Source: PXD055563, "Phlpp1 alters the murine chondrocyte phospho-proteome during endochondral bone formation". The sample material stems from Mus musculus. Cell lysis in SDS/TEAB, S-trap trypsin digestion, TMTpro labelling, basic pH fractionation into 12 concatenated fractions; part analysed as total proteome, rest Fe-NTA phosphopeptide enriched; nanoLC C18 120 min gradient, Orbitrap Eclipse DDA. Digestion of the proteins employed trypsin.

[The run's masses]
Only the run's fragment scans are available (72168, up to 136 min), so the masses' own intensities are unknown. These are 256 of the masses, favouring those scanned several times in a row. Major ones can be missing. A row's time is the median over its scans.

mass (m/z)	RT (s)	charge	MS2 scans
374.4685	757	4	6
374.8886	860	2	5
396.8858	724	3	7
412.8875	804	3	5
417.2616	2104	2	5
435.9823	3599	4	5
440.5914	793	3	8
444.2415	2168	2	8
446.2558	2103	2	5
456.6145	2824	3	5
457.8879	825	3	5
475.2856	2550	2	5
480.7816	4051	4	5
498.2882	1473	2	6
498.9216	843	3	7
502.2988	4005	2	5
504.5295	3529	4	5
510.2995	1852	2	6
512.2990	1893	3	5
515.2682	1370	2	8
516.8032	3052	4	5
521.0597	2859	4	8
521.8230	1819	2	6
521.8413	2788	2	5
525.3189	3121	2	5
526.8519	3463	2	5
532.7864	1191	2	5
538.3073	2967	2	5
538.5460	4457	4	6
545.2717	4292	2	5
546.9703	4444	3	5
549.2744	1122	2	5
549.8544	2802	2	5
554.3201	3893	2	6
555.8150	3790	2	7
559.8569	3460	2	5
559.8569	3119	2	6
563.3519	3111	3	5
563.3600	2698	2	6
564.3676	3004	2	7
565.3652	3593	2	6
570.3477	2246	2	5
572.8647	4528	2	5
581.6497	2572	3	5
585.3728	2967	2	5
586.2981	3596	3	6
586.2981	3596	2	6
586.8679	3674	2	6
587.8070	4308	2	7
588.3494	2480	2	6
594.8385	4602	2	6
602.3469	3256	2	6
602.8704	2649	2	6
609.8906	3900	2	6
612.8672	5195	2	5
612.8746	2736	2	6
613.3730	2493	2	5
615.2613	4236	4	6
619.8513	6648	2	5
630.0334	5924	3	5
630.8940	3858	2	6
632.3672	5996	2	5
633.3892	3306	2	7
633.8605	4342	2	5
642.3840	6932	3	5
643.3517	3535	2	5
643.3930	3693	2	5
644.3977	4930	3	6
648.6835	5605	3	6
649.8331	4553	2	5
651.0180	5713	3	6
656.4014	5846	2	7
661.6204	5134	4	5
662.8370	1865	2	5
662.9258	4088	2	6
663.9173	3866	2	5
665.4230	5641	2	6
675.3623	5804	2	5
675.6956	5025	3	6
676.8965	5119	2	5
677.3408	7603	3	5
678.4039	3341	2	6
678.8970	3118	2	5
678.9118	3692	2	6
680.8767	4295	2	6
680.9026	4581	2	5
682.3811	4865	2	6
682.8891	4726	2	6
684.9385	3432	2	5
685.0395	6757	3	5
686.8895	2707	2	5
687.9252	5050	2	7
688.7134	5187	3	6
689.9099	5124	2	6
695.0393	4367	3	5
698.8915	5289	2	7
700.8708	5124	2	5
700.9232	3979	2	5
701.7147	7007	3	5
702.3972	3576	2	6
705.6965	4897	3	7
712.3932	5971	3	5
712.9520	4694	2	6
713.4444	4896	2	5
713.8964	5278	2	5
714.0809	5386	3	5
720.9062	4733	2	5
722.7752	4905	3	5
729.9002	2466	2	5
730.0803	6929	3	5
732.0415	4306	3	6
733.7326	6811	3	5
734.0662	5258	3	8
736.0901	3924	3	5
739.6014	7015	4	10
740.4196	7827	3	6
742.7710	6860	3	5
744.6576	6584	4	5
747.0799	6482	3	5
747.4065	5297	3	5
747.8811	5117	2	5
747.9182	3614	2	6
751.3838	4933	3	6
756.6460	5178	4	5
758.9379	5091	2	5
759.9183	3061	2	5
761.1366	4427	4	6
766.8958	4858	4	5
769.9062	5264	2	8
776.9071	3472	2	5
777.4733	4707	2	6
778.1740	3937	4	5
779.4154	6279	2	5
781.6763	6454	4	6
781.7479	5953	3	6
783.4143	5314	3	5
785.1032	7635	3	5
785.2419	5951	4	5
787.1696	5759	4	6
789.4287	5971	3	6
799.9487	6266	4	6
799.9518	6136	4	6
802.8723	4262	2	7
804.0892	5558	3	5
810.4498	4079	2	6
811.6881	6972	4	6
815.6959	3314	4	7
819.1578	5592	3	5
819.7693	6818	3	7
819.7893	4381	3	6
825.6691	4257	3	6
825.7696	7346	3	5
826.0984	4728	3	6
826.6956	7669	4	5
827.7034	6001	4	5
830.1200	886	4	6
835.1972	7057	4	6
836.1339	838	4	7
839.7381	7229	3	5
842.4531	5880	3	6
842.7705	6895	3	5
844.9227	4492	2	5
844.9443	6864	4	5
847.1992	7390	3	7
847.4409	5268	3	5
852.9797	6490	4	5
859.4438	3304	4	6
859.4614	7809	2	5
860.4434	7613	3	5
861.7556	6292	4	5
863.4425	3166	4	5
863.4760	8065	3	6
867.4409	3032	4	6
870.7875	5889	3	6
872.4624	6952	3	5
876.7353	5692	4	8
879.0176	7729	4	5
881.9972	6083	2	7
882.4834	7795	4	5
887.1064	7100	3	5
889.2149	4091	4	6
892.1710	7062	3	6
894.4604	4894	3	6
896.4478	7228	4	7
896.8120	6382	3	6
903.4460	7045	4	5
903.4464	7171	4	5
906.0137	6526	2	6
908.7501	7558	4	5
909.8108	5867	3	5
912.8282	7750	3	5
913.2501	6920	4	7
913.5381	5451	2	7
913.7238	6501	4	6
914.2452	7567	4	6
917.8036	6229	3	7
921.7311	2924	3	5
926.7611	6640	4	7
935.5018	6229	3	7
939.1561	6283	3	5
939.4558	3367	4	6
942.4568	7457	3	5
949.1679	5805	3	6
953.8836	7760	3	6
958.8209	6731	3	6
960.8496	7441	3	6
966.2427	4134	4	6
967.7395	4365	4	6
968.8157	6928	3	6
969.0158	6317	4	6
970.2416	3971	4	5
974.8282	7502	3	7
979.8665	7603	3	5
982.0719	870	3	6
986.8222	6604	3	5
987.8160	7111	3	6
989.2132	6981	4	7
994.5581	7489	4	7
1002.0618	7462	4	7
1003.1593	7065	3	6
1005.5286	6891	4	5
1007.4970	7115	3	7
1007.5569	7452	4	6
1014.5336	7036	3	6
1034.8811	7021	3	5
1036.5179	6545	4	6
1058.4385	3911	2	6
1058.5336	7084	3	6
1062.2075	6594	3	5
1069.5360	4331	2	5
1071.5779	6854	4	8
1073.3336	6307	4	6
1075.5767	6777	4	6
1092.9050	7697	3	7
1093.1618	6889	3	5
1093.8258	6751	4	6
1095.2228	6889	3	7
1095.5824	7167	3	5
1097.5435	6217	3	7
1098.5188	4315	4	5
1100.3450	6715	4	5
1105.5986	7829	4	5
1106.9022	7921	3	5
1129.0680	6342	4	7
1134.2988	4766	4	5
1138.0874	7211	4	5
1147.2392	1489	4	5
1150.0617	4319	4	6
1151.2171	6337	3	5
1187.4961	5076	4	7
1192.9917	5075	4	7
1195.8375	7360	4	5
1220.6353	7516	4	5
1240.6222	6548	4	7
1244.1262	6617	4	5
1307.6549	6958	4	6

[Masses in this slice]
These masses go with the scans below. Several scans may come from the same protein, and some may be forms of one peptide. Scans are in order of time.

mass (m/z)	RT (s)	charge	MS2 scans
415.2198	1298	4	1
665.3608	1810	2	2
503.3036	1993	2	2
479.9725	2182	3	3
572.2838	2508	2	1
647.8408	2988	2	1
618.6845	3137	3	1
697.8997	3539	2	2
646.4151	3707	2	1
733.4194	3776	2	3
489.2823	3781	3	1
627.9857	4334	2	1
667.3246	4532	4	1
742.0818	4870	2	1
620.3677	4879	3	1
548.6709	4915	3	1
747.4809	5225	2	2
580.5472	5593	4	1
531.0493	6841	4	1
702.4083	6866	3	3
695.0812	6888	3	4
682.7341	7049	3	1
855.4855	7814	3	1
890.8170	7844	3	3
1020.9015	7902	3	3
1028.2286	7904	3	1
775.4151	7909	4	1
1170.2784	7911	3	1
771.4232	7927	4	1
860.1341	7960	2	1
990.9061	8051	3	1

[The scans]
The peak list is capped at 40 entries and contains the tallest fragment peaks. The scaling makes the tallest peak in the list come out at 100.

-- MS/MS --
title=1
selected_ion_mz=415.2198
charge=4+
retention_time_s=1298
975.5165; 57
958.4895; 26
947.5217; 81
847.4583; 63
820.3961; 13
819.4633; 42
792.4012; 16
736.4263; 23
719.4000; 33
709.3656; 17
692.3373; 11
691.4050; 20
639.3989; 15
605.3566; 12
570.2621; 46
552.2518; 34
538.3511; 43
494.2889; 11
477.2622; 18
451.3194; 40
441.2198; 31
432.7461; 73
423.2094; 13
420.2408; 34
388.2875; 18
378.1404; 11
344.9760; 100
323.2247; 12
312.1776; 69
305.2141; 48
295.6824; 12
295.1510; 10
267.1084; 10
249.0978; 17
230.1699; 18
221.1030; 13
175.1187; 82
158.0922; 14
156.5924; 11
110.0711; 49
Interpreted peaks: 175.1187 [y1 +R]; 312.1776 [y2 +H]; 156.5924 [y2^2]; 441.2198 [y3 +E]; 570.2621 [y4 +E]; 295.6824 [b2^2 +[+304.2071]-ER]; 719.4000 [b3 +E]; 847.4583 [b4 +Q]; 975.5165 [b5 +Q]; 158.0922 [y1-17]; 295.1510 [y2-17]; 423.2094 [y3-18]; 552.2518 [y4-18]; 958.4895 [b5-17]; 691.4050 [a3]; 819.4633 [a4]; 947.5217 [a5]; 249.0978 [int EH-18]; 267.1084 [int EH]; 110.0711 [immonium H]; 305.2141 [whole tag]
Assignment: [+304.2071]-EREQQIEEHR 99%
Source protein: Drebrin (Dbn1, Q9QXS6)

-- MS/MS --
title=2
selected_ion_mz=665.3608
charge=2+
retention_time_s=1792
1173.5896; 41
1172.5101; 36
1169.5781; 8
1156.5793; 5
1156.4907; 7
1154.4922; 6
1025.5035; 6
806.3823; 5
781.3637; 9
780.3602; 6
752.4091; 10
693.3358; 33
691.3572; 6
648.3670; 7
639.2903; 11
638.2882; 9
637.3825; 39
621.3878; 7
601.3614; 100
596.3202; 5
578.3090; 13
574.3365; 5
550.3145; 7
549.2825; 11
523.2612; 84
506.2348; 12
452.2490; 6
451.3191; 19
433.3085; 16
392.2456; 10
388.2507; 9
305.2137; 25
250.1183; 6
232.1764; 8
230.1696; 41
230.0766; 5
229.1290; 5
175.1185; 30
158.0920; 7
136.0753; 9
Interpreted peaks: 451.3191 [y1 +K[+304.2071]]; 637.3825 [y3 +GE]; 752.4091 [y4 +D]; 392.2456 [b1 +[+304.2071]-S]; 578.3090 [b3 +GE]; 693.3358 [b4 +D]; 433.3085 [y1-18]; 550.3145 [a3]; 305.2137 [whole tag]
Assignment: [+304.2071]-SGEDGEK[+304.2071] 98%
Source protein: Matrin-3 (Matr3, Q8K310)

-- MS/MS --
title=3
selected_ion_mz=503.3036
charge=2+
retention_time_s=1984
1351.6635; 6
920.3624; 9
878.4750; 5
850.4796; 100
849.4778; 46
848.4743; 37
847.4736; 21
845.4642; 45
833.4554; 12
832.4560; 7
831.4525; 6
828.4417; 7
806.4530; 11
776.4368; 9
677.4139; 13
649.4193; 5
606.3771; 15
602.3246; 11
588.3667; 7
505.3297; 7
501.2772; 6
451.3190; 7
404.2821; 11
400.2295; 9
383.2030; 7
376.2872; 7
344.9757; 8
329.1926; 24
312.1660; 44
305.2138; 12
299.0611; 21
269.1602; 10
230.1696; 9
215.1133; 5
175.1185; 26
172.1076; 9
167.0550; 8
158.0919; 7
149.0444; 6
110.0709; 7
Interpreted peaks: 175.1185 [y1 +R]; 329.1926 [y3 +PG]; 400.2295 [y4 +A]; 501.2772 [y5 +T]; 602.3246 [y6 +T]; 404.2821 [b1 +[+304.2071]-V]; 505.3297 [b2 +T]; 606.3771 [b3 +T]; 677.4139 [b4 +A]; 158.0919 [y1-17]; 215.1133 [y2-17]; 312.1660 [y3-17]; 383.2030 [y4-17]; 588.3667 [b3-18]; 376.2872 [a1]; 649.4193 [a4]; 305.2138 [whole tag]
Assignment: [+304.2071]-VTTAPGR 99%
Source protein: High mobility group protein HMG-I/HMG-Y (Q3TVP0)

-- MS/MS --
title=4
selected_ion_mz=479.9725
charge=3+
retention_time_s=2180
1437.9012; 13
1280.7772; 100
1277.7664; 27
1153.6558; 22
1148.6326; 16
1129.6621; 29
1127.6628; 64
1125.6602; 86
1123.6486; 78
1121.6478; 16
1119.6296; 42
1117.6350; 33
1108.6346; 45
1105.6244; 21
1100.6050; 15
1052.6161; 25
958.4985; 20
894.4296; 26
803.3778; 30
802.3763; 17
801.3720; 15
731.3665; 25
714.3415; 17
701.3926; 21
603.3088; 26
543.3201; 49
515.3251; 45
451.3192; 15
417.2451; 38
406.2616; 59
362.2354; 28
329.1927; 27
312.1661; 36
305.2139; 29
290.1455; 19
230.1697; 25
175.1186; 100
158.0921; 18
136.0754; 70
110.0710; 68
Interpreted peaks: 175.1186 [y1 +R]; 329.1927 [y3 +PG]; 701.3926 [y7]; 158.0921 [y1-17]; 312.1661 [y3-17]; 1437.9012 [prec]; 305.2139 [whole tag]
Assignment: [+304.2071]-K[+304.2071]VTTAPGR 90%
Source protein: High mobility group protein HMG-I/HMG-Y (Q3TVP0)

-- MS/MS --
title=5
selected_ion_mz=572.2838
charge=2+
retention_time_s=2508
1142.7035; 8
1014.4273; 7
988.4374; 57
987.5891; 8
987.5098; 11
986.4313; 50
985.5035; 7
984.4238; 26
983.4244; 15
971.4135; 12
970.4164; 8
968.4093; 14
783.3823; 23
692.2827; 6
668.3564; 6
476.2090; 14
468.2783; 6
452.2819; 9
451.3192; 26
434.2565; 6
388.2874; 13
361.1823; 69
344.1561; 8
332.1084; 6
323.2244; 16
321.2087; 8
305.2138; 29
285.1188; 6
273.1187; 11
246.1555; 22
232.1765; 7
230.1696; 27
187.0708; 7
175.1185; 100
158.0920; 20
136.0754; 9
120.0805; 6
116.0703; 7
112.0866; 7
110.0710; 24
Interpreted peaks: 175.1185 [y1 +R]; 361.1823 [y3 +AD]; 476.2090 [y4 +D]; 692.2827 [y6 +SE]; 452.2819 [b1 +[+304.2071]-F]; 668.3564 [b3 +SE]; 783.3823 [b4 +D]; 158.0920 [y1-17]; 273.1187 [y2-17]; 344.1561 [y3-17]; 332.1084 [int SED]; 112.0866 [immonium R-17]; 120.0805 [immonium F]; 305.2138 [whole tag]
Assignment: [+304.2071]-FSEDADR 95%
Source protein: Rab3 GTPase-activating protein non-catalytic subunit (Rab3gap2, Q8BMG7)

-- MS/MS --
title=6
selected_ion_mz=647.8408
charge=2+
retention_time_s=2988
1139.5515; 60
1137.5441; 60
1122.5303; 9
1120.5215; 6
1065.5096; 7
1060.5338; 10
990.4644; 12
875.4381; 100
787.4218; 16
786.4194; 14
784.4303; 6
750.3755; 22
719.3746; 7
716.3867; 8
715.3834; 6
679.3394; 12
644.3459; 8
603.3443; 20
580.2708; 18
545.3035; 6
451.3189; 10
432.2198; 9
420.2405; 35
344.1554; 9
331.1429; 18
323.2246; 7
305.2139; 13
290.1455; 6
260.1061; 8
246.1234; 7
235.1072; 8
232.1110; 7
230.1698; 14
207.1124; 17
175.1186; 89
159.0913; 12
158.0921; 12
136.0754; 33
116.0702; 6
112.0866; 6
Interpreted peaks: 175.1186 [y1 +R]; 290.1455 [y2 +D]; 432.2198 [y4 +AA]; 545.3035 [y5 +I]; 875.4381 [y8 +C[+57.0215]VA]; 420.2405 [b1 +[+304.2071]-N[+0.9840]]; 580.2708 [b2 +C[+57.0215]]; 679.3394 [b3 +V]; 750.3755 [b4 +A]; 158.0921 [y1-17]; 344.1554 [y3-17]; 232.1110 [int C[+57.0215]V-28]; 260.1061 [int C[+57.0215]V]; 331.1429 [int C[+57.0215]VA]; 112.0866 [immonium R-17]; 305.2139 [whole tag]
Assignment: [+304.2071]-N[+0.9840]C[+57.0215]VAIAADR 99%
Source protein: Proteasome subunit beta type-3 (Psmb3, Q9R1P1)

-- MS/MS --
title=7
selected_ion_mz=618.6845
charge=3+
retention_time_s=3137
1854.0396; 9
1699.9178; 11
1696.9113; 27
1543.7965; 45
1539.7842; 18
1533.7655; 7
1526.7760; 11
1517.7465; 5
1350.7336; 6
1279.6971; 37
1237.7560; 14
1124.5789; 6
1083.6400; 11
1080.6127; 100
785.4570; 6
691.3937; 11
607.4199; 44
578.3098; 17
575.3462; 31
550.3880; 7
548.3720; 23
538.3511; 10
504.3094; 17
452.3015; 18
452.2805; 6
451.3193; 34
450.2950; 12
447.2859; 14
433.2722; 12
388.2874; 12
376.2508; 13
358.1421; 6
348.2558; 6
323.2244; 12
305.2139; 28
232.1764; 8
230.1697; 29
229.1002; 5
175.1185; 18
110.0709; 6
Interpreted peaks: 175.1185 [y1 +R]; 607.4199 [y2 +K[+304.2071]]; 1279.6971 [y8]; 1350.7336 [y9 +A]; 376.2508 [b1 +[+304.2071]-A]; 433.2722 [b2 +G]; 504.3094 [b3 +A]; 575.3462 [b4 +A]; 348.2558 [a1]; 1854.0396 [prec]; 358.1421 [int PME]; 305.2139 [whole tag]
Assignment: [+304.2071]-AGAAPMETVDK[+304.2071]R 99%
Source protein: Selenoprotein H (Selenoh, Q3UQA7)

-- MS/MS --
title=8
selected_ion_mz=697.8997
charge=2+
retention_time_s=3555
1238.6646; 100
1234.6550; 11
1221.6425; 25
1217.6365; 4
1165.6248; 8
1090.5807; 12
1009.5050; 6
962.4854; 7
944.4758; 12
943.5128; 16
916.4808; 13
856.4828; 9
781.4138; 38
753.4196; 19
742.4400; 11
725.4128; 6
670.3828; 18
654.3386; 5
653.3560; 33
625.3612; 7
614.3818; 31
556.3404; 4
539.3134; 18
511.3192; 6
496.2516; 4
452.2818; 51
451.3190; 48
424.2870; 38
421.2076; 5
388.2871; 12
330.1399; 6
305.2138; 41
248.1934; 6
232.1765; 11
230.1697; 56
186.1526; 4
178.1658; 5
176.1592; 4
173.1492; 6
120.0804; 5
Interpreted peaks: none
Assignment: unknown

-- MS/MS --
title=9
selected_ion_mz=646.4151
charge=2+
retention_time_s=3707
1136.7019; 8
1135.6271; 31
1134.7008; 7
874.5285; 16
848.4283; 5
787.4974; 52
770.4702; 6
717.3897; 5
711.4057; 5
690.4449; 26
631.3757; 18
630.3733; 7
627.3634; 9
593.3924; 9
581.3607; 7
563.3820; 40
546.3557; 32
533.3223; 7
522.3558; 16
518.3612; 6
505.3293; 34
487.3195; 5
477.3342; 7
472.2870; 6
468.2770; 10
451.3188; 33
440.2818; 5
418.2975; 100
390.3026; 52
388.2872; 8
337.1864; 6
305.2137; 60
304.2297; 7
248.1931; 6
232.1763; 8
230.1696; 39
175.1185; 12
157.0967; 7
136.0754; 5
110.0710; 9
Interpreted peaks: 451.3188 [y1 +K[+304.2071]]; 522.3558 [y2 +A]; 593.3924 [y3 +A]; 690.4449 [y4 +P]; 787.4974 [y5 +P]; 874.5285 [y6 +S]; 418.2975 [b1 +[+304.2071]-L]; 505.3293 [b2 +S]; 770.4702 [b5 +PPA]; 487.3195 [b2-18]; 390.3026 [a1]; 477.3342 [a2]; 337.1864 [int PPAA]; 305.2137 [whole tag]
Assignment: [+304.2071]-LSPPAAK[+304.2071] 99%
Source protein: Rab3 GTPase-activating protein non-catalytic subunit (Rab3gap2, Q8BMG7)

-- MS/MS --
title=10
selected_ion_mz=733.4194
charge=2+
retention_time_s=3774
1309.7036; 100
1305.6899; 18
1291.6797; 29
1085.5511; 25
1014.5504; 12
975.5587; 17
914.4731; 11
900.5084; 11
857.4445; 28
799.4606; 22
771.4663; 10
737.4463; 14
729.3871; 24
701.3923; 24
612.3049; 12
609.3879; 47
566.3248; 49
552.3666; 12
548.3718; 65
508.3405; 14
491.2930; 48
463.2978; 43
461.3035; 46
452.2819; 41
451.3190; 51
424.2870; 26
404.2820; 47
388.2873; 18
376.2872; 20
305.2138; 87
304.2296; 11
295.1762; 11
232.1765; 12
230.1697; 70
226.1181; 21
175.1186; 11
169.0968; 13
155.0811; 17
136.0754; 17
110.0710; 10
Interpreted peaks: 451.3190 [y1 +K[+304.2071]]; 552.3666 [y2 +T]; 609.3879 [y3 +G]; 737.4463 [y4 +Q]; 900.5084 [y5 +Y]; 1014.5504 [y6 +N]; 452.2819 [b1 +[+304.2071]-F]; 566.3248 [b2 +N]; 729.3871 [b3 +Y]; 857.4445 [b4 +Q]; 914.4731 [b5 +G]; 424.2870 [a1]; 701.3923 [a3]; 136.0754 [immonium Y]; 305.2138 [whole tag]
Assignment: [+304.2071]-FNYQGTK[+304.2071] 99%
Source protein: BOS complex subunit NCLN (Ncln, Q8VCM8)

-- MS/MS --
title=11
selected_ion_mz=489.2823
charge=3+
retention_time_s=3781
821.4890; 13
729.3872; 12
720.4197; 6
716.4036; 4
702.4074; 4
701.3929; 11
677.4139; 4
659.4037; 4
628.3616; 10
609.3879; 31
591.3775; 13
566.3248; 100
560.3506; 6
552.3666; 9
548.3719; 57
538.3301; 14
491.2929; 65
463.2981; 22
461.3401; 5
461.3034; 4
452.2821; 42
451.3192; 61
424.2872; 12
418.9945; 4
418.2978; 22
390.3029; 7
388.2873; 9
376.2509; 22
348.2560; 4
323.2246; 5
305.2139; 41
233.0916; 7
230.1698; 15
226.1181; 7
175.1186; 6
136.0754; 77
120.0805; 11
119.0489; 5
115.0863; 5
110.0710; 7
The same neutral mass as scan 10, in a different charge state and at about the same time. Recurring here: that scan's b1, b2, b3, y1, y2 and y3.
Interpreted peaks: 451.3192 [y1 +K[+304.2071]]; 552.3666 [y2 +T]; 609.3879 [y3 +G]; 452.2821 [b1 +[+304.2071]-F]; 566.3248 [b2 +N]; 729.3872 [b3 +Y]; 591.3775 [y3-18]; 720.4197 [y4-17]; 424.2872 [a1]; 538.3301 [a2]; 701.3929 [a3]; 120.0805 [immonium F]; 136.0754 [immonium Y]; 305.2139 [whole tag]
Assignment: [+304.2071]-FNYQGTK[+304.2071] 99%
Source protein: BOS complex subunit NCLN (Ncln, Q8VCM8)

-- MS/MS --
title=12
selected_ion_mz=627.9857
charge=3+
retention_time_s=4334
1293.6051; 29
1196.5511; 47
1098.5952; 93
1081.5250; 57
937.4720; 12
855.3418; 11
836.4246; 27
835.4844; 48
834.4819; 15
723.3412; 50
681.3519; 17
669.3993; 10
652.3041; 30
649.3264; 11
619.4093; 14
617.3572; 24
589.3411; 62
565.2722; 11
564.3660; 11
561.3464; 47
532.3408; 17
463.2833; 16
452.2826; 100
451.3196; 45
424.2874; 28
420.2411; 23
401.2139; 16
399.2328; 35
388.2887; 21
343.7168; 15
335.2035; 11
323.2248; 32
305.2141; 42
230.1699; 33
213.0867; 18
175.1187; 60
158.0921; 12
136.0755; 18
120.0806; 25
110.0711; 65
Interpreted peaks: 175.1187 [y1 +R]; 565.2722 [y5]; 652.3041 [y6 +S]; 723.3412 [y7 +A]; 836.4246 [y8 +L]; 937.4720 [y9 +T]; 1081.5250 [y11 +GS]; 1196.5511 [y12 +N[+0.9840]]; 1293.6051 [y13 +P]; 452.2826 [b1 +[+304.2071]-F]; 589.3411 [b2 +H]; 401.2139 [b4^2 +PN[+0.9840]]; 158.0921 [y1-17]; 424.2874 [a1]; 561.3464 [a2]; 213.0867 [int PN[+0.9840]]; 110.0711 [immonium H]; 120.0806 [immonium F]; 305.2141 [whole tag]
Assignment: [+304.2071]-FHPN[+0.9840]GSTLASAGFDR 99%
Source protein: U5 small nuclear ribonucleoprotein 40 kDa protein (Snrnp40, Q6PE01)

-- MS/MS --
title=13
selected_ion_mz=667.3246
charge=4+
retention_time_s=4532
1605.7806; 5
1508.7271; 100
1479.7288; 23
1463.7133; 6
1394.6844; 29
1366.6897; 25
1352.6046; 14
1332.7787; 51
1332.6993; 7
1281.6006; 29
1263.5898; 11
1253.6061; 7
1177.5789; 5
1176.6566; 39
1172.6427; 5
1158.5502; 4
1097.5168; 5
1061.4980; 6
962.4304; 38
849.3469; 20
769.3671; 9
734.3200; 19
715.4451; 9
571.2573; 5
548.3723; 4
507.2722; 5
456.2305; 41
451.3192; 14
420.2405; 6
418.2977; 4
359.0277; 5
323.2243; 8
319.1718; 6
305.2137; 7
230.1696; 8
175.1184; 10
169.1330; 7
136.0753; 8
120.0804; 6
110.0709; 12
Interpreted peaks: 175.1184 [y1 +R]; 319.1718 [y3 +GS]; 456.2305 [y4 +H]; 571.2573 [y5 +D]; 734.3200 [y6 +Y]; 849.3469 [y7 +D]; 962.4304 [y8 +L]; 1061.4980 [y9 +V]; 1158.5502 [y10 +P]; 420.2405 [b1 +[+304.2071]-D]; 507.2722 [b2 +S]; 769.3671 [b4 +FD]; 1097.5168 [b7 +DRG]; 1281.6006 [b9 +PS]; 1394.6844 [b10 +L]; 1508.7271 [b11 +N]; 1605.7806 [b12 +P]; 1263.5898 [b9-18]; 1253.6061 [a9]; 1366.6897 [a10]; 110.0709 [immonium H]; 120.0804 [immonium F]; 136.0753 [immonium Y]; 305.2137 [whole tag]
Assignment: [+304.2071]-DSFDDRGPSLNPVLDYDHGSR 99%
Source protein: Matrin-3 (Matr3, Q8K310)

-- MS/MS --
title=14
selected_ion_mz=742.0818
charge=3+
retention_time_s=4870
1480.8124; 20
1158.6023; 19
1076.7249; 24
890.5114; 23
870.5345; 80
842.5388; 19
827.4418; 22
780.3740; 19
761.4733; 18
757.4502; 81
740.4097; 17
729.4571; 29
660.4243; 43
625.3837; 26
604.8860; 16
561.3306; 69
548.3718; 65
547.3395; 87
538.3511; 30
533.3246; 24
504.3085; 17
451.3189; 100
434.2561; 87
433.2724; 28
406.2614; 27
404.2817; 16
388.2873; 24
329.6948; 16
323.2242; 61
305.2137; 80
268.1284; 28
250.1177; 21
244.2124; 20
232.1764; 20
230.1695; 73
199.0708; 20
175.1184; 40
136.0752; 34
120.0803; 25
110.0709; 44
Interpreted peaks: 451.3189 [y1 +K[+304.2071]]; 538.3511 [y2 +S]; 625.3837 [y3 +S]; 740.4097 [y4 +D]; 827.4418 [y5 +S]; 433.2724 [b1 +[+304.2071]-Q]; 504.3085 [b2 +A]; 561.3306 [b3 +G]; 757.4502 [b5 +PV]; 870.5345 [b6 +L]; 729.4571 [a5]; 842.5388 [a6]; 305.2137 [whole tag]
Assignment: [+304.2071]-QAGPVLPTSLESDSSK[+304.2071] 99%
Source protein: ATP synthase subunit C lysine N-methyltransferase (Atpsckmt, Q9D1Z3)

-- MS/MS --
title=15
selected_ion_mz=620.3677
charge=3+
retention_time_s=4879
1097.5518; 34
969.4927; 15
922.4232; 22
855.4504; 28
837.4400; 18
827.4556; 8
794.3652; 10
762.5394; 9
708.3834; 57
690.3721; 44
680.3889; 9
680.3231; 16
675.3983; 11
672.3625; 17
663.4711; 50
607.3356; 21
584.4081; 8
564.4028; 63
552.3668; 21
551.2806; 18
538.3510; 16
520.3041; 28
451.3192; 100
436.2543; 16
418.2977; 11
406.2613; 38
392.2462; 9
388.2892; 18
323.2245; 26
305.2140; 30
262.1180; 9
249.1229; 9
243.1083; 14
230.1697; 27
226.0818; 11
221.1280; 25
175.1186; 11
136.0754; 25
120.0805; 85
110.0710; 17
Interpreted peaks: 451.3192 [y1 +K[+304.2071]]; 564.4028 [y2 +L]; 663.4711 [y3 +V]; 762.5394 [y4 +V]; 406.2613 [b1 +[+304.2071]-T]; 520.3041 [b2 +N]; 607.3356 [b3 +S]; 708.3834 [b4 +T]; 855.4504 [b5 +F]; 969.4927 [b6 +N]; 1097.5518 [b7 +Q]; 690.3721 [b4-18]; 837.4400 [b5-18]; 680.3889 [a4]; 827.4556 [a5]; 221.1280 [int TF-28]; 243.1083 [int NQ]; 249.1229 [int TF]; 262.1180 [int FN]; 120.0805 [immonium F]; 305.2140 [whole tag]
Assignment: [+304.2071]-TNSTFNQVVLK[+304.2071] 99%
Source protein: Large ribosomal subunit protein eL18 (Rpl18, P35980)

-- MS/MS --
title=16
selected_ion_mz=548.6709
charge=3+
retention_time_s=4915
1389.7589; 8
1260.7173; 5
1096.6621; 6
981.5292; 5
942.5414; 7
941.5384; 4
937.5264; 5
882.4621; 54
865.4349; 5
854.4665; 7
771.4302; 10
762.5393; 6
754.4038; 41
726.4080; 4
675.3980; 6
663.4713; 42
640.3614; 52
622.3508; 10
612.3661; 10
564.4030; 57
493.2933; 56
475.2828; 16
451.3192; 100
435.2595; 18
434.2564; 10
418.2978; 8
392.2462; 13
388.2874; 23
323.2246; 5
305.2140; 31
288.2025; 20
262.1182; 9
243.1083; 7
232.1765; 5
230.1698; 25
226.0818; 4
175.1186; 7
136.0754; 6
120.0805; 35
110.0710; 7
Compared with scan 15, this peptide measures about 215.09 Da lighter. Shared peaks include scan 15's y1, y2, y3 and y4. Shifted by that mass: scan 15's b3 to 392.2462 (b1 here), b4 to 493.2933 (b2 here), b5 to 640.3614 (b3 here), b6 to 754.4038 (b4 here), b7 to 882.4621 (b5 here).
Interpreted peaks: 451.3192 [y1 +K[+304.2071]]; 564.4030 [y2 +L]; 663.4713 [y3 +V]; 762.5393 [y4 +V]; 392.2462 [b1 +[+304.2071]-S]; 493.2933 [b2 +T]; 640.3614 [b3 +F]; 754.4038 [b4 +N]; 882.4621 [b5 +Q]; 981.5292 [b6 +V]; 475.2828 [b2-18]; 622.3508 [b3-18]; 865.4349 [b5-17]; 612.3661 [a3]; 726.4080 [a4]; 854.4665 [a5]; 243.1083 [int NQ]; 262.1182 [int FN]; 120.0805 [immonium F]; 305.2140 [whole tag]
Assignment: [+304.2071]-STFNQVVLK[+304.2071] 99%
Source protein: Large ribosomal subunit protein eL18 (Rpl18, P35980)

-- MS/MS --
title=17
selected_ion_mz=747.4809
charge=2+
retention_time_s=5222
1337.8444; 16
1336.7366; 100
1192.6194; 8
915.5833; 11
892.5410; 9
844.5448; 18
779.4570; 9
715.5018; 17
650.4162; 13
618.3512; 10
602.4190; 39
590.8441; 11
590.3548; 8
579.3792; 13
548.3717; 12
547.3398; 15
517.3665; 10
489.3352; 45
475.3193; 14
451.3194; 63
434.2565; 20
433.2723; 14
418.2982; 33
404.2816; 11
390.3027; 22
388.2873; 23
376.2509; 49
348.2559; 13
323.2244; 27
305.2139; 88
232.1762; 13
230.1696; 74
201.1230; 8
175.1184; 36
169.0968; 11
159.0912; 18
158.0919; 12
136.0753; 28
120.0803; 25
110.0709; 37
Interpreted peaks: 451.3194 [y1 +K[+304.2071]]; 579.3792 [y2 +Q]; 650.4162 [y3 +A]; 779.4570 [y4 +E]; 892.5410 [y5 +L]; 376.2509 [b1 +[+304.2071]-A]; 489.3352 [b2 +L]; 602.4190 [b3 +L]; 715.5018 [b4 +L]; 844.5448 [b5 +E]; 915.5833 [b6 +A]; 348.2559 [a1]; 305.2139 [whole tag]
Assignment: [+304.2071]-ALLLEAQK[+304.2071] 99%
Source protein: Vacuolar protein sorting-associated protein 16 homolog (Vps16, Q920Q4) (or a close relative)

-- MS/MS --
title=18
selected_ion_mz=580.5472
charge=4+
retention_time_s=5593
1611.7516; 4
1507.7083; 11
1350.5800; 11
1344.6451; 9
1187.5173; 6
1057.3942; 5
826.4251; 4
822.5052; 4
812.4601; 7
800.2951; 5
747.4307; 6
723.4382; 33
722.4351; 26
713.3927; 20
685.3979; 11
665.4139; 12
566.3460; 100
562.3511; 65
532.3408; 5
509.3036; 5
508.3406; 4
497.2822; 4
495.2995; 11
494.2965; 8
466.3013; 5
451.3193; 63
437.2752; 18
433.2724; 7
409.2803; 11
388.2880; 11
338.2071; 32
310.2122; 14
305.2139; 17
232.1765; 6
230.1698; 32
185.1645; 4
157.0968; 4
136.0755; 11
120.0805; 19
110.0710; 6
Interpreted peaks: 451.3193 [y1 +K[+304.2071]]; 566.3460 [y2 +D]; 1344.6451 [y9]; 1507.7083 [y10 +Y]; 509.3036 [b2 +[+304.2071]-GF]; 713.3927 [b4 +GF]; 812.4601 [b5 +V]; 1611.7516 [b11]; 685.3979 [a4]; 110.0710 [immonium H]; 120.0805 [immonium F]; 136.0755 [immonium Y]; 305.2139 [whole tag]
Assignment: [+304.2071]-GFGFVYFQSHDAADK[+304.2071] and a sodium ion in place of a proton (+21.982 Da), position not fixed by the fragments 90%
Source protein: Heterogeneous nuclear ribonucleoprotein A0 (Hnrnpa0, Q9CX86)

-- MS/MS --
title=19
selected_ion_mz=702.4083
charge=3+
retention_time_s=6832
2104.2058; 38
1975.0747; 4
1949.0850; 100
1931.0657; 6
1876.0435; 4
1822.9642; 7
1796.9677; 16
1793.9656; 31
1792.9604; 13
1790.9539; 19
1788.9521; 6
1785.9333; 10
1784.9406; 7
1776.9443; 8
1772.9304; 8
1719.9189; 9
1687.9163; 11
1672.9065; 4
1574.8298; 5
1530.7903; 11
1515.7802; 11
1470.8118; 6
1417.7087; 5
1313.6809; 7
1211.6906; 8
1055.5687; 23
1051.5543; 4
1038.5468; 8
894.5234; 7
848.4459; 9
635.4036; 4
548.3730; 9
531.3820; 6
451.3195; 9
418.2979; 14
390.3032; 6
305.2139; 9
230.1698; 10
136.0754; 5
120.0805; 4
Interpreted peaks: none
Assignment: none found

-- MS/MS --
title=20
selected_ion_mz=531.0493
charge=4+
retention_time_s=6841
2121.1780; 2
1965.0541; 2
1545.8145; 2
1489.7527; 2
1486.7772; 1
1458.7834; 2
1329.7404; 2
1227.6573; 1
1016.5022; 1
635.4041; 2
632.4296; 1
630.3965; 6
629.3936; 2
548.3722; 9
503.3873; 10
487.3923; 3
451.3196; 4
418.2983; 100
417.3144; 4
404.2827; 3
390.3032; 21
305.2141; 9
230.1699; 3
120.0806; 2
Interpreted peaks: 451.3196 [y1 +K[+304.2071]]; 548.3722 [y2 +P]; 635.4041 [y3 +S]; 1489.7527 [y10]; 418.2983 [b1 +[+304.2071]-I]; 632.4296 [b3 +LT]; 1486.7772 [b10]; 390.3032 [a1]; 503.3873 [a2]; 1458.7834 [a10]; 2121.1780 [prec]; 120.0806 [immonium F]; 305.2141 [whole tag]
Assignment: [+304.2071]-ILTFDQLALESPK[+304.2071] plus a calcium ion in place of two protons (+37.947 Da), site not determined 40%
Source protein: Large ribosomal subunit protein eL18 (Rpl18, P35980), if the peptide is right

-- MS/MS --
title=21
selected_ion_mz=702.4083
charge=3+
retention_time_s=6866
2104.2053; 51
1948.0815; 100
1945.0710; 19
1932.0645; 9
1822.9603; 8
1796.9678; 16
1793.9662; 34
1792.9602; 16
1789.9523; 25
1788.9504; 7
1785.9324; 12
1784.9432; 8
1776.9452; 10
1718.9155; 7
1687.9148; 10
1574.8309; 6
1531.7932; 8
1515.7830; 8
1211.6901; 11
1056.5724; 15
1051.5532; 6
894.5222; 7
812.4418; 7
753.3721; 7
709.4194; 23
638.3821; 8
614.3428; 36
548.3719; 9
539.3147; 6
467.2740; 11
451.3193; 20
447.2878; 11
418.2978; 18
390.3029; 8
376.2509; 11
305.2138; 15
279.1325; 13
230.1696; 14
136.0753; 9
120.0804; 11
Interpreted peaks: none
Assignment: unidentified

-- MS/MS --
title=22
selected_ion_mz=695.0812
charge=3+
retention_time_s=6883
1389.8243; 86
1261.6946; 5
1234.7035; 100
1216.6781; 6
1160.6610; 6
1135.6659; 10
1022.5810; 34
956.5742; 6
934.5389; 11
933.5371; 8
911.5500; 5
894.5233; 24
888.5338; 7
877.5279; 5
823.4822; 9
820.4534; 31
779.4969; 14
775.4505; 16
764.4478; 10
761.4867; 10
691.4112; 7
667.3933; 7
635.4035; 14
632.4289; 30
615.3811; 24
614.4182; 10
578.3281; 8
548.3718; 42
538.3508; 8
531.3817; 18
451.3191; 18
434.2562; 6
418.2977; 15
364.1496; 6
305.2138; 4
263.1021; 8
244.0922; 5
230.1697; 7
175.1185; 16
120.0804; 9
Interpreted peaks: 451.3191 [y1 +K[+304.2071]]; 548.3718 [y2 +P]; 635.4035 [y3 +S]; 764.4478 [y4 +E]; 877.5279 [y5 +L]; 418.2977 [b1 +[+304.2071]-I]; 531.3817 [b2 +L]; 632.4289 [b3 +T]; 779.4969 [b4 +F]; 894.5233 [b5 +D]; 1022.5810 [b6 +Q]; 1135.6659 [b7 +L]; 614.4182 [b3-18]; 761.4867 [b4-18]; 364.1496 [int TFD]; 120.0804 [immonium F]; 305.2138 [whole tag]
Assignment: [+304.2071]-ILTFDQLALESPK[+304.2071] 99%
Source protein: Large ribosomal subunit protein eL18 (Rpl18, P35980)

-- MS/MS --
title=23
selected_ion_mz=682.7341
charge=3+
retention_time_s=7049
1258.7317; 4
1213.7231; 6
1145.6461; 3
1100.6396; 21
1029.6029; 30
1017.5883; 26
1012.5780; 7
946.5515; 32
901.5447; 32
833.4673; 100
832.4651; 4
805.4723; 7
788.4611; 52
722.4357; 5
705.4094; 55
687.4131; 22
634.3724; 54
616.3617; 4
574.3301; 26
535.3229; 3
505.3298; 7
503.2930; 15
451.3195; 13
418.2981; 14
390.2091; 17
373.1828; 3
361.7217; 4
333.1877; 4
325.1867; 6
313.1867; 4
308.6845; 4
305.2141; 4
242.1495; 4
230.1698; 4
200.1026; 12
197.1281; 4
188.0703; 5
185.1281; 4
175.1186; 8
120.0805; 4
Interpreted peaks: 175.1186 [y1 +R]; 333.1877 [y3 +SA]; 390.2091 [y4 +G]; 503.2930 [y5 +L]; 574.3301 [y6 +A]; 687.4131 [y7 +L]; 788.4611 [y8 +T]; 901.5447 [y9 +L]; 1029.6029 [y10 +Q]; 1100.6396 [y11 +A]; 1213.7231 [y12 +L]; 418.2981 [b1 +[+304.2071]-L]; 505.3298 [b2 +S]; 634.3724 [b3 +E]; 705.4094 [b4 +A]; 833.4673 [b5 +Q]; 946.5515 [b6 +L]; 1017.5883 [b7 +A]; 1145.6461 [b8 +Q]; 1258.7317 [b9 +L]; 373.1828 [y4-17]; 1012.5780 [y10-17]; 616.3617 [b3-18]; 805.4723 [a5]; 185.1281 [int LA]; 200.1026 [int AQ]; 242.1495 [int QL]; 313.1867 [int AQL]; 305.2141 [whole tag]
Assignment: [+304.2071]-LSEAQLAQLTLALGSAR 99%
Source protein: Sphingomyelin phosphodiesterase 4 (Smpd4, Q6ZPR5)

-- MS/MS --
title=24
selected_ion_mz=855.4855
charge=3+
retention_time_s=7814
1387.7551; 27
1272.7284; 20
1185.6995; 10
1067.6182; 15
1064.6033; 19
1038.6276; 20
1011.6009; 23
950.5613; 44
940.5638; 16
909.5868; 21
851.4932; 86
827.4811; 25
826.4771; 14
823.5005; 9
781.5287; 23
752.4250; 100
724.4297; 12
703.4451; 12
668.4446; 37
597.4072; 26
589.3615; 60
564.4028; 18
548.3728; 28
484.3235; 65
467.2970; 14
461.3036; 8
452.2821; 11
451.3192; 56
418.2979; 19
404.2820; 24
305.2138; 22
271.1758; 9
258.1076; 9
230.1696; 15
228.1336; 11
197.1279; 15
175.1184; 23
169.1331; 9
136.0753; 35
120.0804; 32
Interpreted peaks: 175.1184 [y1 +R]; 484.3235 [y4 +PVL]; 597.4072 [y5 +L]; 668.4446 [y6 +A]; 781.5287 [y7 +L]; 909.5868 [y8 +Q]; 1038.6276 [y9 +E]; 1185.6995 [y10 +F]; 1272.7284 [y11 +S]; 1387.7551 [y12 +D]; 404.2820 [b1 +[+304.2071]-V]; 461.3036 [b2 +G]; 589.3615 [b3 +Q]; 752.4250 [b4 +Y]; 851.4932 [b5 +V]; 950.5613 [b6 +V]; 1064.6033 [b7 +N]; 271.1758 [y2-17]; 467.2970 [y4-17]; 724.4297 [a4]; 823.5005 [a5]; 169.1331 [int PV-28]; 197.1279 [int PV]; 228.1336 [int NL]; 258.1076 [int EQ]; 120.0804 [immonium F]; 136.0753 [immonium Y]; 305.2138 [whole tag]
Assignment: [+304.2071]-VGQYVVNLDSFEQLALPVLR 99%
Source protein: Cancer-related nucleoside-triphosphatase homolog (Ntpcr, Q9CQA9)

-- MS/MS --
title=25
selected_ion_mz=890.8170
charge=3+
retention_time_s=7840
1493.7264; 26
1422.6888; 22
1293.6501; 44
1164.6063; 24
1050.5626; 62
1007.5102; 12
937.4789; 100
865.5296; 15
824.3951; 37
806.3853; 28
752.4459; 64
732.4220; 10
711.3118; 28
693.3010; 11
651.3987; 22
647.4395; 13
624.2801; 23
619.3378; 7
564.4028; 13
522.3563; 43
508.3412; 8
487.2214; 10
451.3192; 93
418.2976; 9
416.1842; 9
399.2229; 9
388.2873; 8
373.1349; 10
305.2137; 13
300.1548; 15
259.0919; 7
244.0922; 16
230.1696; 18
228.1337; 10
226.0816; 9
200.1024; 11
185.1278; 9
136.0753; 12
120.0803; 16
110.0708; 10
Interpreted peaks: 451.3192 [y1 +K[+304.2071]]; 522.3563 [y2 +A]; 651.3987 [y3 +E]; 752.4459 [y4 +T]; 865.5296 [y5 +I]; 416.1842 [b3 +[+42.0106]-MEL]; 487.2214 [b4 +A]; 624.2801 [b5 +H]; 711.3118 [b6 +S]; 824.3951 [b7 +L]; 937.4789 [b8 +L]; 1050.5626 [b9 +L]; 1164.6063 [b10 +N]; 1293.6501 [b11 +E]; 1422.6888 [b12 +E]; 1493.7264 [b13 +A]; 693.3010 [b6-18]; 806.3853 [b7-18]; 185.1278 [int LA]; 200.1024 [int AQ]; 226.0816 [int NE-18]; 228.1337 [int LN]; 244.0922 [int NE]; 259.0919 [int EE]; 373.1349 [int NEE]; 110.0708 [immonium H]; 305.2137 [whole tag]
Assignment: [+42.0106]-MELAHSLLLNEEALAQITEAK[+304.2071] 99%
Source protein: HEAT repeat-containing protein 5B (Heatr5b, Q8C547)

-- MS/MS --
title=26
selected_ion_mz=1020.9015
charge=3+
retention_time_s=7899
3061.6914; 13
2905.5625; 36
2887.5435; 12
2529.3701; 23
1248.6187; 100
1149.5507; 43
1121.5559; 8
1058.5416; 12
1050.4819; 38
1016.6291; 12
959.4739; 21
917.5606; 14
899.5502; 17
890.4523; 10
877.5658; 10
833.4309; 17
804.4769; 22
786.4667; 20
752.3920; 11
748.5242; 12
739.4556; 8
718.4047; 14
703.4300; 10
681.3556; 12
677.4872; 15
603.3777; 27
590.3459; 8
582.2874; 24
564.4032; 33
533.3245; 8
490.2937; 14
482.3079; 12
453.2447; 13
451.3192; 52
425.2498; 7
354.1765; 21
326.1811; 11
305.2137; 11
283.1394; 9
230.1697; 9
Interpreted peaks: 451.3192 [y1 +K[+304.2071]]; 564.4032 [y2 +I]; 677.4872 [y3 +L]; 748.5242 [y4 +A]; 877.5658 [y5 +E]; 490.2937 [b2 +[+304.2071]-NA]; 603.3777 [b3 +I]; 718.4047 [b4 +D]; 833.4309 [b5 +D]; 890.4523 [b6 +G]; 1050.4819 [b7 +C[+57.0215]]; 1149.5507 [b8 +V]; 1248.6187 [b9 +V]; 1121.5559 [a8]; 283.1394 [int PGAG]; 354.1765 [int PGAGA]; 453.2447 [int PGAGAV]; 305.2137 [whole tag]
Assignment: [+304.2071]-NAIDDGC[+57.0215]VVPGAGAVEVALAEALIK[+304.2071] 99%
Source protein: T-complex protein 1 subunit zeta (Cct6a, P80317)

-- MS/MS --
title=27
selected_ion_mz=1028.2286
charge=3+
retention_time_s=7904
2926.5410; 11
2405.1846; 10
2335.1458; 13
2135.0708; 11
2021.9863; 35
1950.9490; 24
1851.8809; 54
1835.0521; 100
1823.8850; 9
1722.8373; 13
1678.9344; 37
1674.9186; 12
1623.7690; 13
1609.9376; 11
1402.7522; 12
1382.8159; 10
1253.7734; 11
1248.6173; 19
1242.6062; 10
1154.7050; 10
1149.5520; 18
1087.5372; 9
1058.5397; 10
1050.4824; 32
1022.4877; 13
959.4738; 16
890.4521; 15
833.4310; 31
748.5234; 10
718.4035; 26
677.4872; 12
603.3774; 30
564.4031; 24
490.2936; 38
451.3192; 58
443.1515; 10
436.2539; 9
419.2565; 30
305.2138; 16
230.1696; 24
Compared with scan 26, this peptide measures about 21.98 Da heavier. Recurring here: scan 26's b6, b7, b8, b9, y1, y2, y3 and y4.
Interpreted peaks: 451.3192 [y1 +K[+304.2071]]; 564.4031 [y2 +I]; 677.4872 [y3 +L]; 748.5234 [y4 +A]; 1382.8159 [y10]; 1609.9376 [y13 +GAV]; 1835.0521 [y16 +PGA]; 419.2565 [b1 +[+304.2071]-N]; 490.2936 [b2 +A]; 603.3774 [b3 +I]; 718.4035 [b4 +D]; 833.4310 [b5 +D]; 890.4521 [b6 +G]; 1050.4824 [b7 +C[+57.0215]]; 1149.5520 [b8 +V]; 1248.6173 [b9 +V]; 1851.8809 [b16]; 1950.9490 [b17 +V]; 2021.9863 [b18 +A]; 2135.0708 [b19 +L]; 2335.1458 [b21 +AE]; 1022.4877 [a7]; 1823.8850 [a16]; 305.2138 [whole tag]
Assignment: [+304.2071]-NAIDDGC[+57.0215]VVPGAGAVEVALAEALIK[+304.2071] + a sodium ion in place of a proton (+21.982 Da) (site open) 90%
Source protein: T-complex protein 1 subunit zeta (Cct6a, P80317)

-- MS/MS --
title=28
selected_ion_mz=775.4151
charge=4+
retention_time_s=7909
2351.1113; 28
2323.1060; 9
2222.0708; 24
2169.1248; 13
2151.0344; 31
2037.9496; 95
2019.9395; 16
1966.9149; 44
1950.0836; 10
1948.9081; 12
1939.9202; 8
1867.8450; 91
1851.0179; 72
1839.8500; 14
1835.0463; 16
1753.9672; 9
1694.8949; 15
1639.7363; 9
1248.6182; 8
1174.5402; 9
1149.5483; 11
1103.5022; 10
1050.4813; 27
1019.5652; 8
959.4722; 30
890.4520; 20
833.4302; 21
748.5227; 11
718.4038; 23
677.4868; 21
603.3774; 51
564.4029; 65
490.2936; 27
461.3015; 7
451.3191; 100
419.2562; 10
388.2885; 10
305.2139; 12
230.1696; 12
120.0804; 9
Compared with scan 26, the neutral mass is about 37.95 Da heavier. Shared peaks include scan 26's b6, b7, b8, b9, y1, y2, y3 and y4.
Interpreted peaks: 451.3191 [y1 +K[+304.2071]]; 564.4029 [y2 +I]; 677.4868 [y3 +L]; 748.5227 [y4 +A]; 1753.9672 [y15]; 1851.0179 [y16 +P]; 1950.0836 [y17 +V]; 419.2562 [b1 +[+304.2071]-N]; 490.2936 [b2 +A]; 603.3774 [b3 +I]; 718.4038 [b4 +D]; 833.4302 [b5 +D]; 890.4520 [b6 +G]; 1050.4813 [b7 +C[+57.0215]]; 1149.5483 [b8 +V]; 1248.6182 [b9 +V]; 1867.8450 [b16]; 1966.9149 [b17 +V]; 2037.9496 [b18 +A]; 2151.0344 [b19 +L]; 2222.0708 [b20 +A]; 2351.1113 [b21 +E]; 1948.9081 [b17-18]; 2019.9395 [b18-18]; 1839.8500 [a16]; 2323.1060 [a21]; 305.2139 [whole tag]
Assignment: [+304.2071]-NAIDDGC[+57.0215]VVPGAGAVEVALAEALIK[+304.2071] plus a calcium ion in place of two protons (+37.947 Da), site not determined 90%
Source protein: T-complex protein 1 subunit zeta (Cct6a, P80317)

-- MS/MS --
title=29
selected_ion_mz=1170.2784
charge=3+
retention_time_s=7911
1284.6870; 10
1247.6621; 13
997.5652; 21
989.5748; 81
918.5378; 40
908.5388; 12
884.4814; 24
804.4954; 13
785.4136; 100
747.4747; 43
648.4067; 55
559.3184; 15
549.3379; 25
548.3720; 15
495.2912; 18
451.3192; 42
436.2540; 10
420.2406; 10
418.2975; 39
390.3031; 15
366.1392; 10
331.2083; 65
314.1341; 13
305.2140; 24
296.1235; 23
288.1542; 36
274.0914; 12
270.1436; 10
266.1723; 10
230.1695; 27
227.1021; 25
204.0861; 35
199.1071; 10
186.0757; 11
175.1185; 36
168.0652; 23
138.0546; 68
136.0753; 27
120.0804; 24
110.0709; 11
Interpreted peaks: 175.1185 [y1 +R]; 331.2083 [y3 +GV]; 559.3184 [y5 +LD]; 785.4136 [y7 +PE]; 884.4814 [y8 +V]; 997.5652 [y9 +L]; 1247.6621 [y11 +SY]; 418.2975 [b1 +[+304.2071]-L]; 549.3379 [b2 +M]; 648.4067 [b3 +V]; 747.4747 [b4 +V]; 804.4954 [b5 +G]; 918.5378 [b6 +N]; 989.5748 [b7 +A]; 1284.6870 [b10-18]; 390.3031 [a1]; 199.1071 [int PE-28]; 227.1021 [int PE]; 296.1235 [int PES-18]; 314.1341 [int PES]; 120.0804 [immonium F]; 136.0753 [immonium Y]; 305.2140 [whole tag]
Assignment: [+304.2071]-LMVVGNAPESIQFVLDEDSYLVPELDGVR 99%
Source protein: Vacuolar protein sorting-associated protein 16 homolog (Vps16, Q920Q4)

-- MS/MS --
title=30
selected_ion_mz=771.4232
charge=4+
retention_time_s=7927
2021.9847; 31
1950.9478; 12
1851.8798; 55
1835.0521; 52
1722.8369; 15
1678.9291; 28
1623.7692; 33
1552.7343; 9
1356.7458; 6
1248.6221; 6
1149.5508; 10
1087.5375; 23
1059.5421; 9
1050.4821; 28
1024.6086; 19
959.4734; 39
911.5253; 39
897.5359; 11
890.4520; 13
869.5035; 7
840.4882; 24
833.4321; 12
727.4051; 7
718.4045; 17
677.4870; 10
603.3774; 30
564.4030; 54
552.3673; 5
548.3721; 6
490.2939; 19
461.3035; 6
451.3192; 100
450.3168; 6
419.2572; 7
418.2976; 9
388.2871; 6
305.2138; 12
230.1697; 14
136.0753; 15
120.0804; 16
The same neutral mass and time as scan 27, whose b8, b9, b16, b17, b18, y2, y3 and y16 are here too. So it is probably the same peptide, though this scan can't settle it alone.
Interpreted peaks: none
Assignment: no confident match

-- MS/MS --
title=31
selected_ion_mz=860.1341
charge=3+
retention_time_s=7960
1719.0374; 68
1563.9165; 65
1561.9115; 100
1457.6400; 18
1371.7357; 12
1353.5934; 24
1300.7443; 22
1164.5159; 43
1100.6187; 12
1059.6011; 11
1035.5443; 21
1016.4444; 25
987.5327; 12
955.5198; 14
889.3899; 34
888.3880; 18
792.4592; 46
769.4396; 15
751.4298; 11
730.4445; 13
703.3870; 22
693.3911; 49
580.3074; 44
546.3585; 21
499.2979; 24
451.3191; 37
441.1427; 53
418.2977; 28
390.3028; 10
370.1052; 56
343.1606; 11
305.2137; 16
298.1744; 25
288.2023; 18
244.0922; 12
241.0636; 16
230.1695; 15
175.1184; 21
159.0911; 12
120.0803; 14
Interpreted peaks: 175.1184 [y1 +R]; 499.2979 [y4 +PLN]; 703.3870 [y6 +GF]; 987.5327 [y9 +NAV]; 1100.6187 [y10 +L]; 1371.7357 [y13 +GDV]; 580.3074 [b3 +[+304.2071]-GAM[+15.9949]]; 693.3911 [b4 +L]; 792.4592 [b5 +V]; 1035.5443 [b7 +QD]; 244.0922 [int AGD]; 343.1606 [int VQD]; 120.0803 [immonium F]; 305.2137 [whole tag]
Assignment: [+304.2071]-GAM[+15.9949]LVQDVAGDVLNAVGFPLNR as its M+2 isotope 90%
Source protein: Uncharacterized protein (1810009N02Rik, Q9D927)

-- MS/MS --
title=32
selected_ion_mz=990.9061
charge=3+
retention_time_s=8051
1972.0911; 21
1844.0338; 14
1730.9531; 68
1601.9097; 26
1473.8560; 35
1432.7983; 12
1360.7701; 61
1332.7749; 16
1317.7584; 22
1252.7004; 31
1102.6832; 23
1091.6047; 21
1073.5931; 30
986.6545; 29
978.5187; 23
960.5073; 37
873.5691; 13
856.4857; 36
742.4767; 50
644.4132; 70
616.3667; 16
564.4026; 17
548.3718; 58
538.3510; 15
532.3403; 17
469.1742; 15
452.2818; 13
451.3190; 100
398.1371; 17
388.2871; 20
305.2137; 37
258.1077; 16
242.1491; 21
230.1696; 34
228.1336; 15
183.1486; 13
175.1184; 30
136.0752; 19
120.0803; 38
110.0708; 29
Interpreted peaks: 451.3190 [y1 +K[+304.2071]]; 548.3718 [y2 +P]; 742.4767 [y4 +PP]; 452.2818 [b1 +[+304.2071]-F]; 978.5187 [b7]; 1091.6047 [b8 +L]; 1432.7983 [b11 +LLD]; 960.5073 [b7-18]; 1073.5931 [b8-18]; 120.0803 [immonium F]; 305.2137 [whole tag]
Assignment: [+304.2071]-FLGPDGSLLLDLLQLAEEPPPK[+304.2071] 90%
Source protein: Nicotinate phosphoribosyltransferase (Naprt, Q8CC86)

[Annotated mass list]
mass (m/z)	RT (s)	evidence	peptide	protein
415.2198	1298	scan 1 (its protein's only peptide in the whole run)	[+304.2071]-EREQQIEEHR	Dbn1 (rests on one peptide)
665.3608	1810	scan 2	[+304.2071]-SGEDGEK[+304.2071]	Matr3
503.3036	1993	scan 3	[+304.2071]-VTTAPGR	High mobility group protein HMG-I/HMG-Y (Q3TVP0)
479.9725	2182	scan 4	[+304.2071]-K[+304.2071]VTTAPGR	High mobility group protein HMG-I/HMG-Y (Q3TVP0)
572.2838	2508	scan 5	[+304.2071]-FSEDADR	Rab3gap2
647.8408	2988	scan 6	[+304.2071]-N[+0.9840]C[+57.0215]VAIAADR	Psmb3
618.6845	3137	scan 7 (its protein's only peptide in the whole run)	[+304.2071]-AGAAPMETVDK[+304.2071]R	Selenoh (rests on one peptide)
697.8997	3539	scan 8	unlabelled	-
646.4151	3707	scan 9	[+304.2071]-LSPPAAK[+304.2071]	Rab3gap2
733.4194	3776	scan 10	[+304.2071]-FNYQGTK[+304.2071]	Ncln
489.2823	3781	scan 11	[+304.2071]-FNYQGTK[+304.2071]	Ncln
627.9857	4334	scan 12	[+304.2071]-FHPN[+0.9840]GSTLASAGFDR	Snrnp40
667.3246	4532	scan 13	[+304.2071]-DSFDDRGPSLNPVLDYDHGSR	Matr3
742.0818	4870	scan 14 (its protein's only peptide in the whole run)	[+304.2071]-QAGPVLPTSLESDSSK[+304.2071]	Atpsckmt (rests on one peptide)
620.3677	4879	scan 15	[+304.2071]-TNSTFNQVVLK[+304.2071]	Rpl18
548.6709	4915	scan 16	[+304.2071]-STFNQVVLK[+304.2071]	Rpl18
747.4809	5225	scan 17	[+304.2071]-ALLLEAQK[+304.2071]	Vps16 (or a close relative)
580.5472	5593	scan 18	[+304.2071]-GFGFVYFQSHDAADK[+304.2071] with a sodium ion in place of a proton (+21.982 Da); the site is not settled	Hnrnpa0
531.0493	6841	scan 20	[+304.2071]-ILTFDQLALESPK[+304.2071] with a calcium ion in place of two protons (+37.947 Da); the site is not settled (only a guess)	Rpl18, if the peptide is right
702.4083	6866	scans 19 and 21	unlabelled	-
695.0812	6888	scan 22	[+304.2071]-ILTFDQLALESPK[+304.2071]	Rpl18
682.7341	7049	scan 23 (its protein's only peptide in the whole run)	[+304.2071]-LSEAQLAQLTLALGSAR	Smpd4 (rests on one peptide)
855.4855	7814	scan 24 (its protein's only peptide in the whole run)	[+304.2071]-VGQYVVNLDSFEQLALPVLR	Ntpcr (rests on one peptide)
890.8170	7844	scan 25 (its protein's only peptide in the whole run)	[+42.0106]-MELAHSLLLNEEALAQITEAK[+304.2071]	Heatr5b (rests on one peptide)
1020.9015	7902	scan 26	[+304.2071]-NAIDDGC[+57.0215]VVPGAGAVEVALAEALIK[+304.2071]	Cct6a
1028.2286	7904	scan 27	[+304.2071]-NAIDDGC[+57.0215]VVPGAGAVEVALAEALIK[+304.2071] with a sodium ion in place of a proton (+21.982 Da); the site is not settled	Cct6a
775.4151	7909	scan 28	[+304.2071]-NAIDDGC[+57.0215]VVPGAGAVEVALAEALIK[+304.2071] plus a calcium ion in place of two protons (+37.947 Da), site not determined	Cct6a
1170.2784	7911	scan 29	[+304.2071]-LMVVGNAPESIQFVLDEDSYLVPELDGVR	Vps16
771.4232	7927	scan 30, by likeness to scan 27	[+304.2071]-NAIDDGC[+57.0215]VVPGAGAVEVALAEALIK[+304.2071], carrying a sodium ion in place of a proton (+21.982 Da) at an undetermined site	Cct6a
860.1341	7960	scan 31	[+304.2071]-GAM[+15.9949]LVQDVAGDVLNAVGFPLNR as its M+2 isotope	Uncharacterized protein (Q9D927)
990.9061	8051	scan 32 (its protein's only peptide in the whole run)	[+304.2071]-FLGPDGSLLLDLLQLAEEPPPK[+304.2071]	Naprt (rests on one peptide)

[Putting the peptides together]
- Scans 2 and 13: 2 peptides of Matrin-3 (Matr3, Q8K310). These scans cover residues 187-207 and 630-636 of its 846 residues.
- Scans 3 and 4: 2 peptides of High mobility group protein HMG-I/HMG-Y (Q3TVP0). These scans cover residues 63-70 of its 96 residues.
- Scans 5 and 9: 2 peptides of Rab3 GTPase-activating protein non-catalytic subunit (Rab3gap2, Q8BMG7). These scans cover residues 698-704 and 905-911 of its 1366 residues.
- Scans 15, 16 and 22: 3 peptides of Large ribosomal subunit protein eL18 (Rpl18, P35980). These scans cover residues 39-49 and 120-132 of its 188 residues. Scan 20 may belong here too.
- Scans 17 and 29: 2 peptides of Vacuolar protein sorting-associated protein 16 homolog (Vps16, Q920Q4). These scans cover residues 289-317 and 347-354 of its 839 residues. 1 of the peptides could also come from a close relative.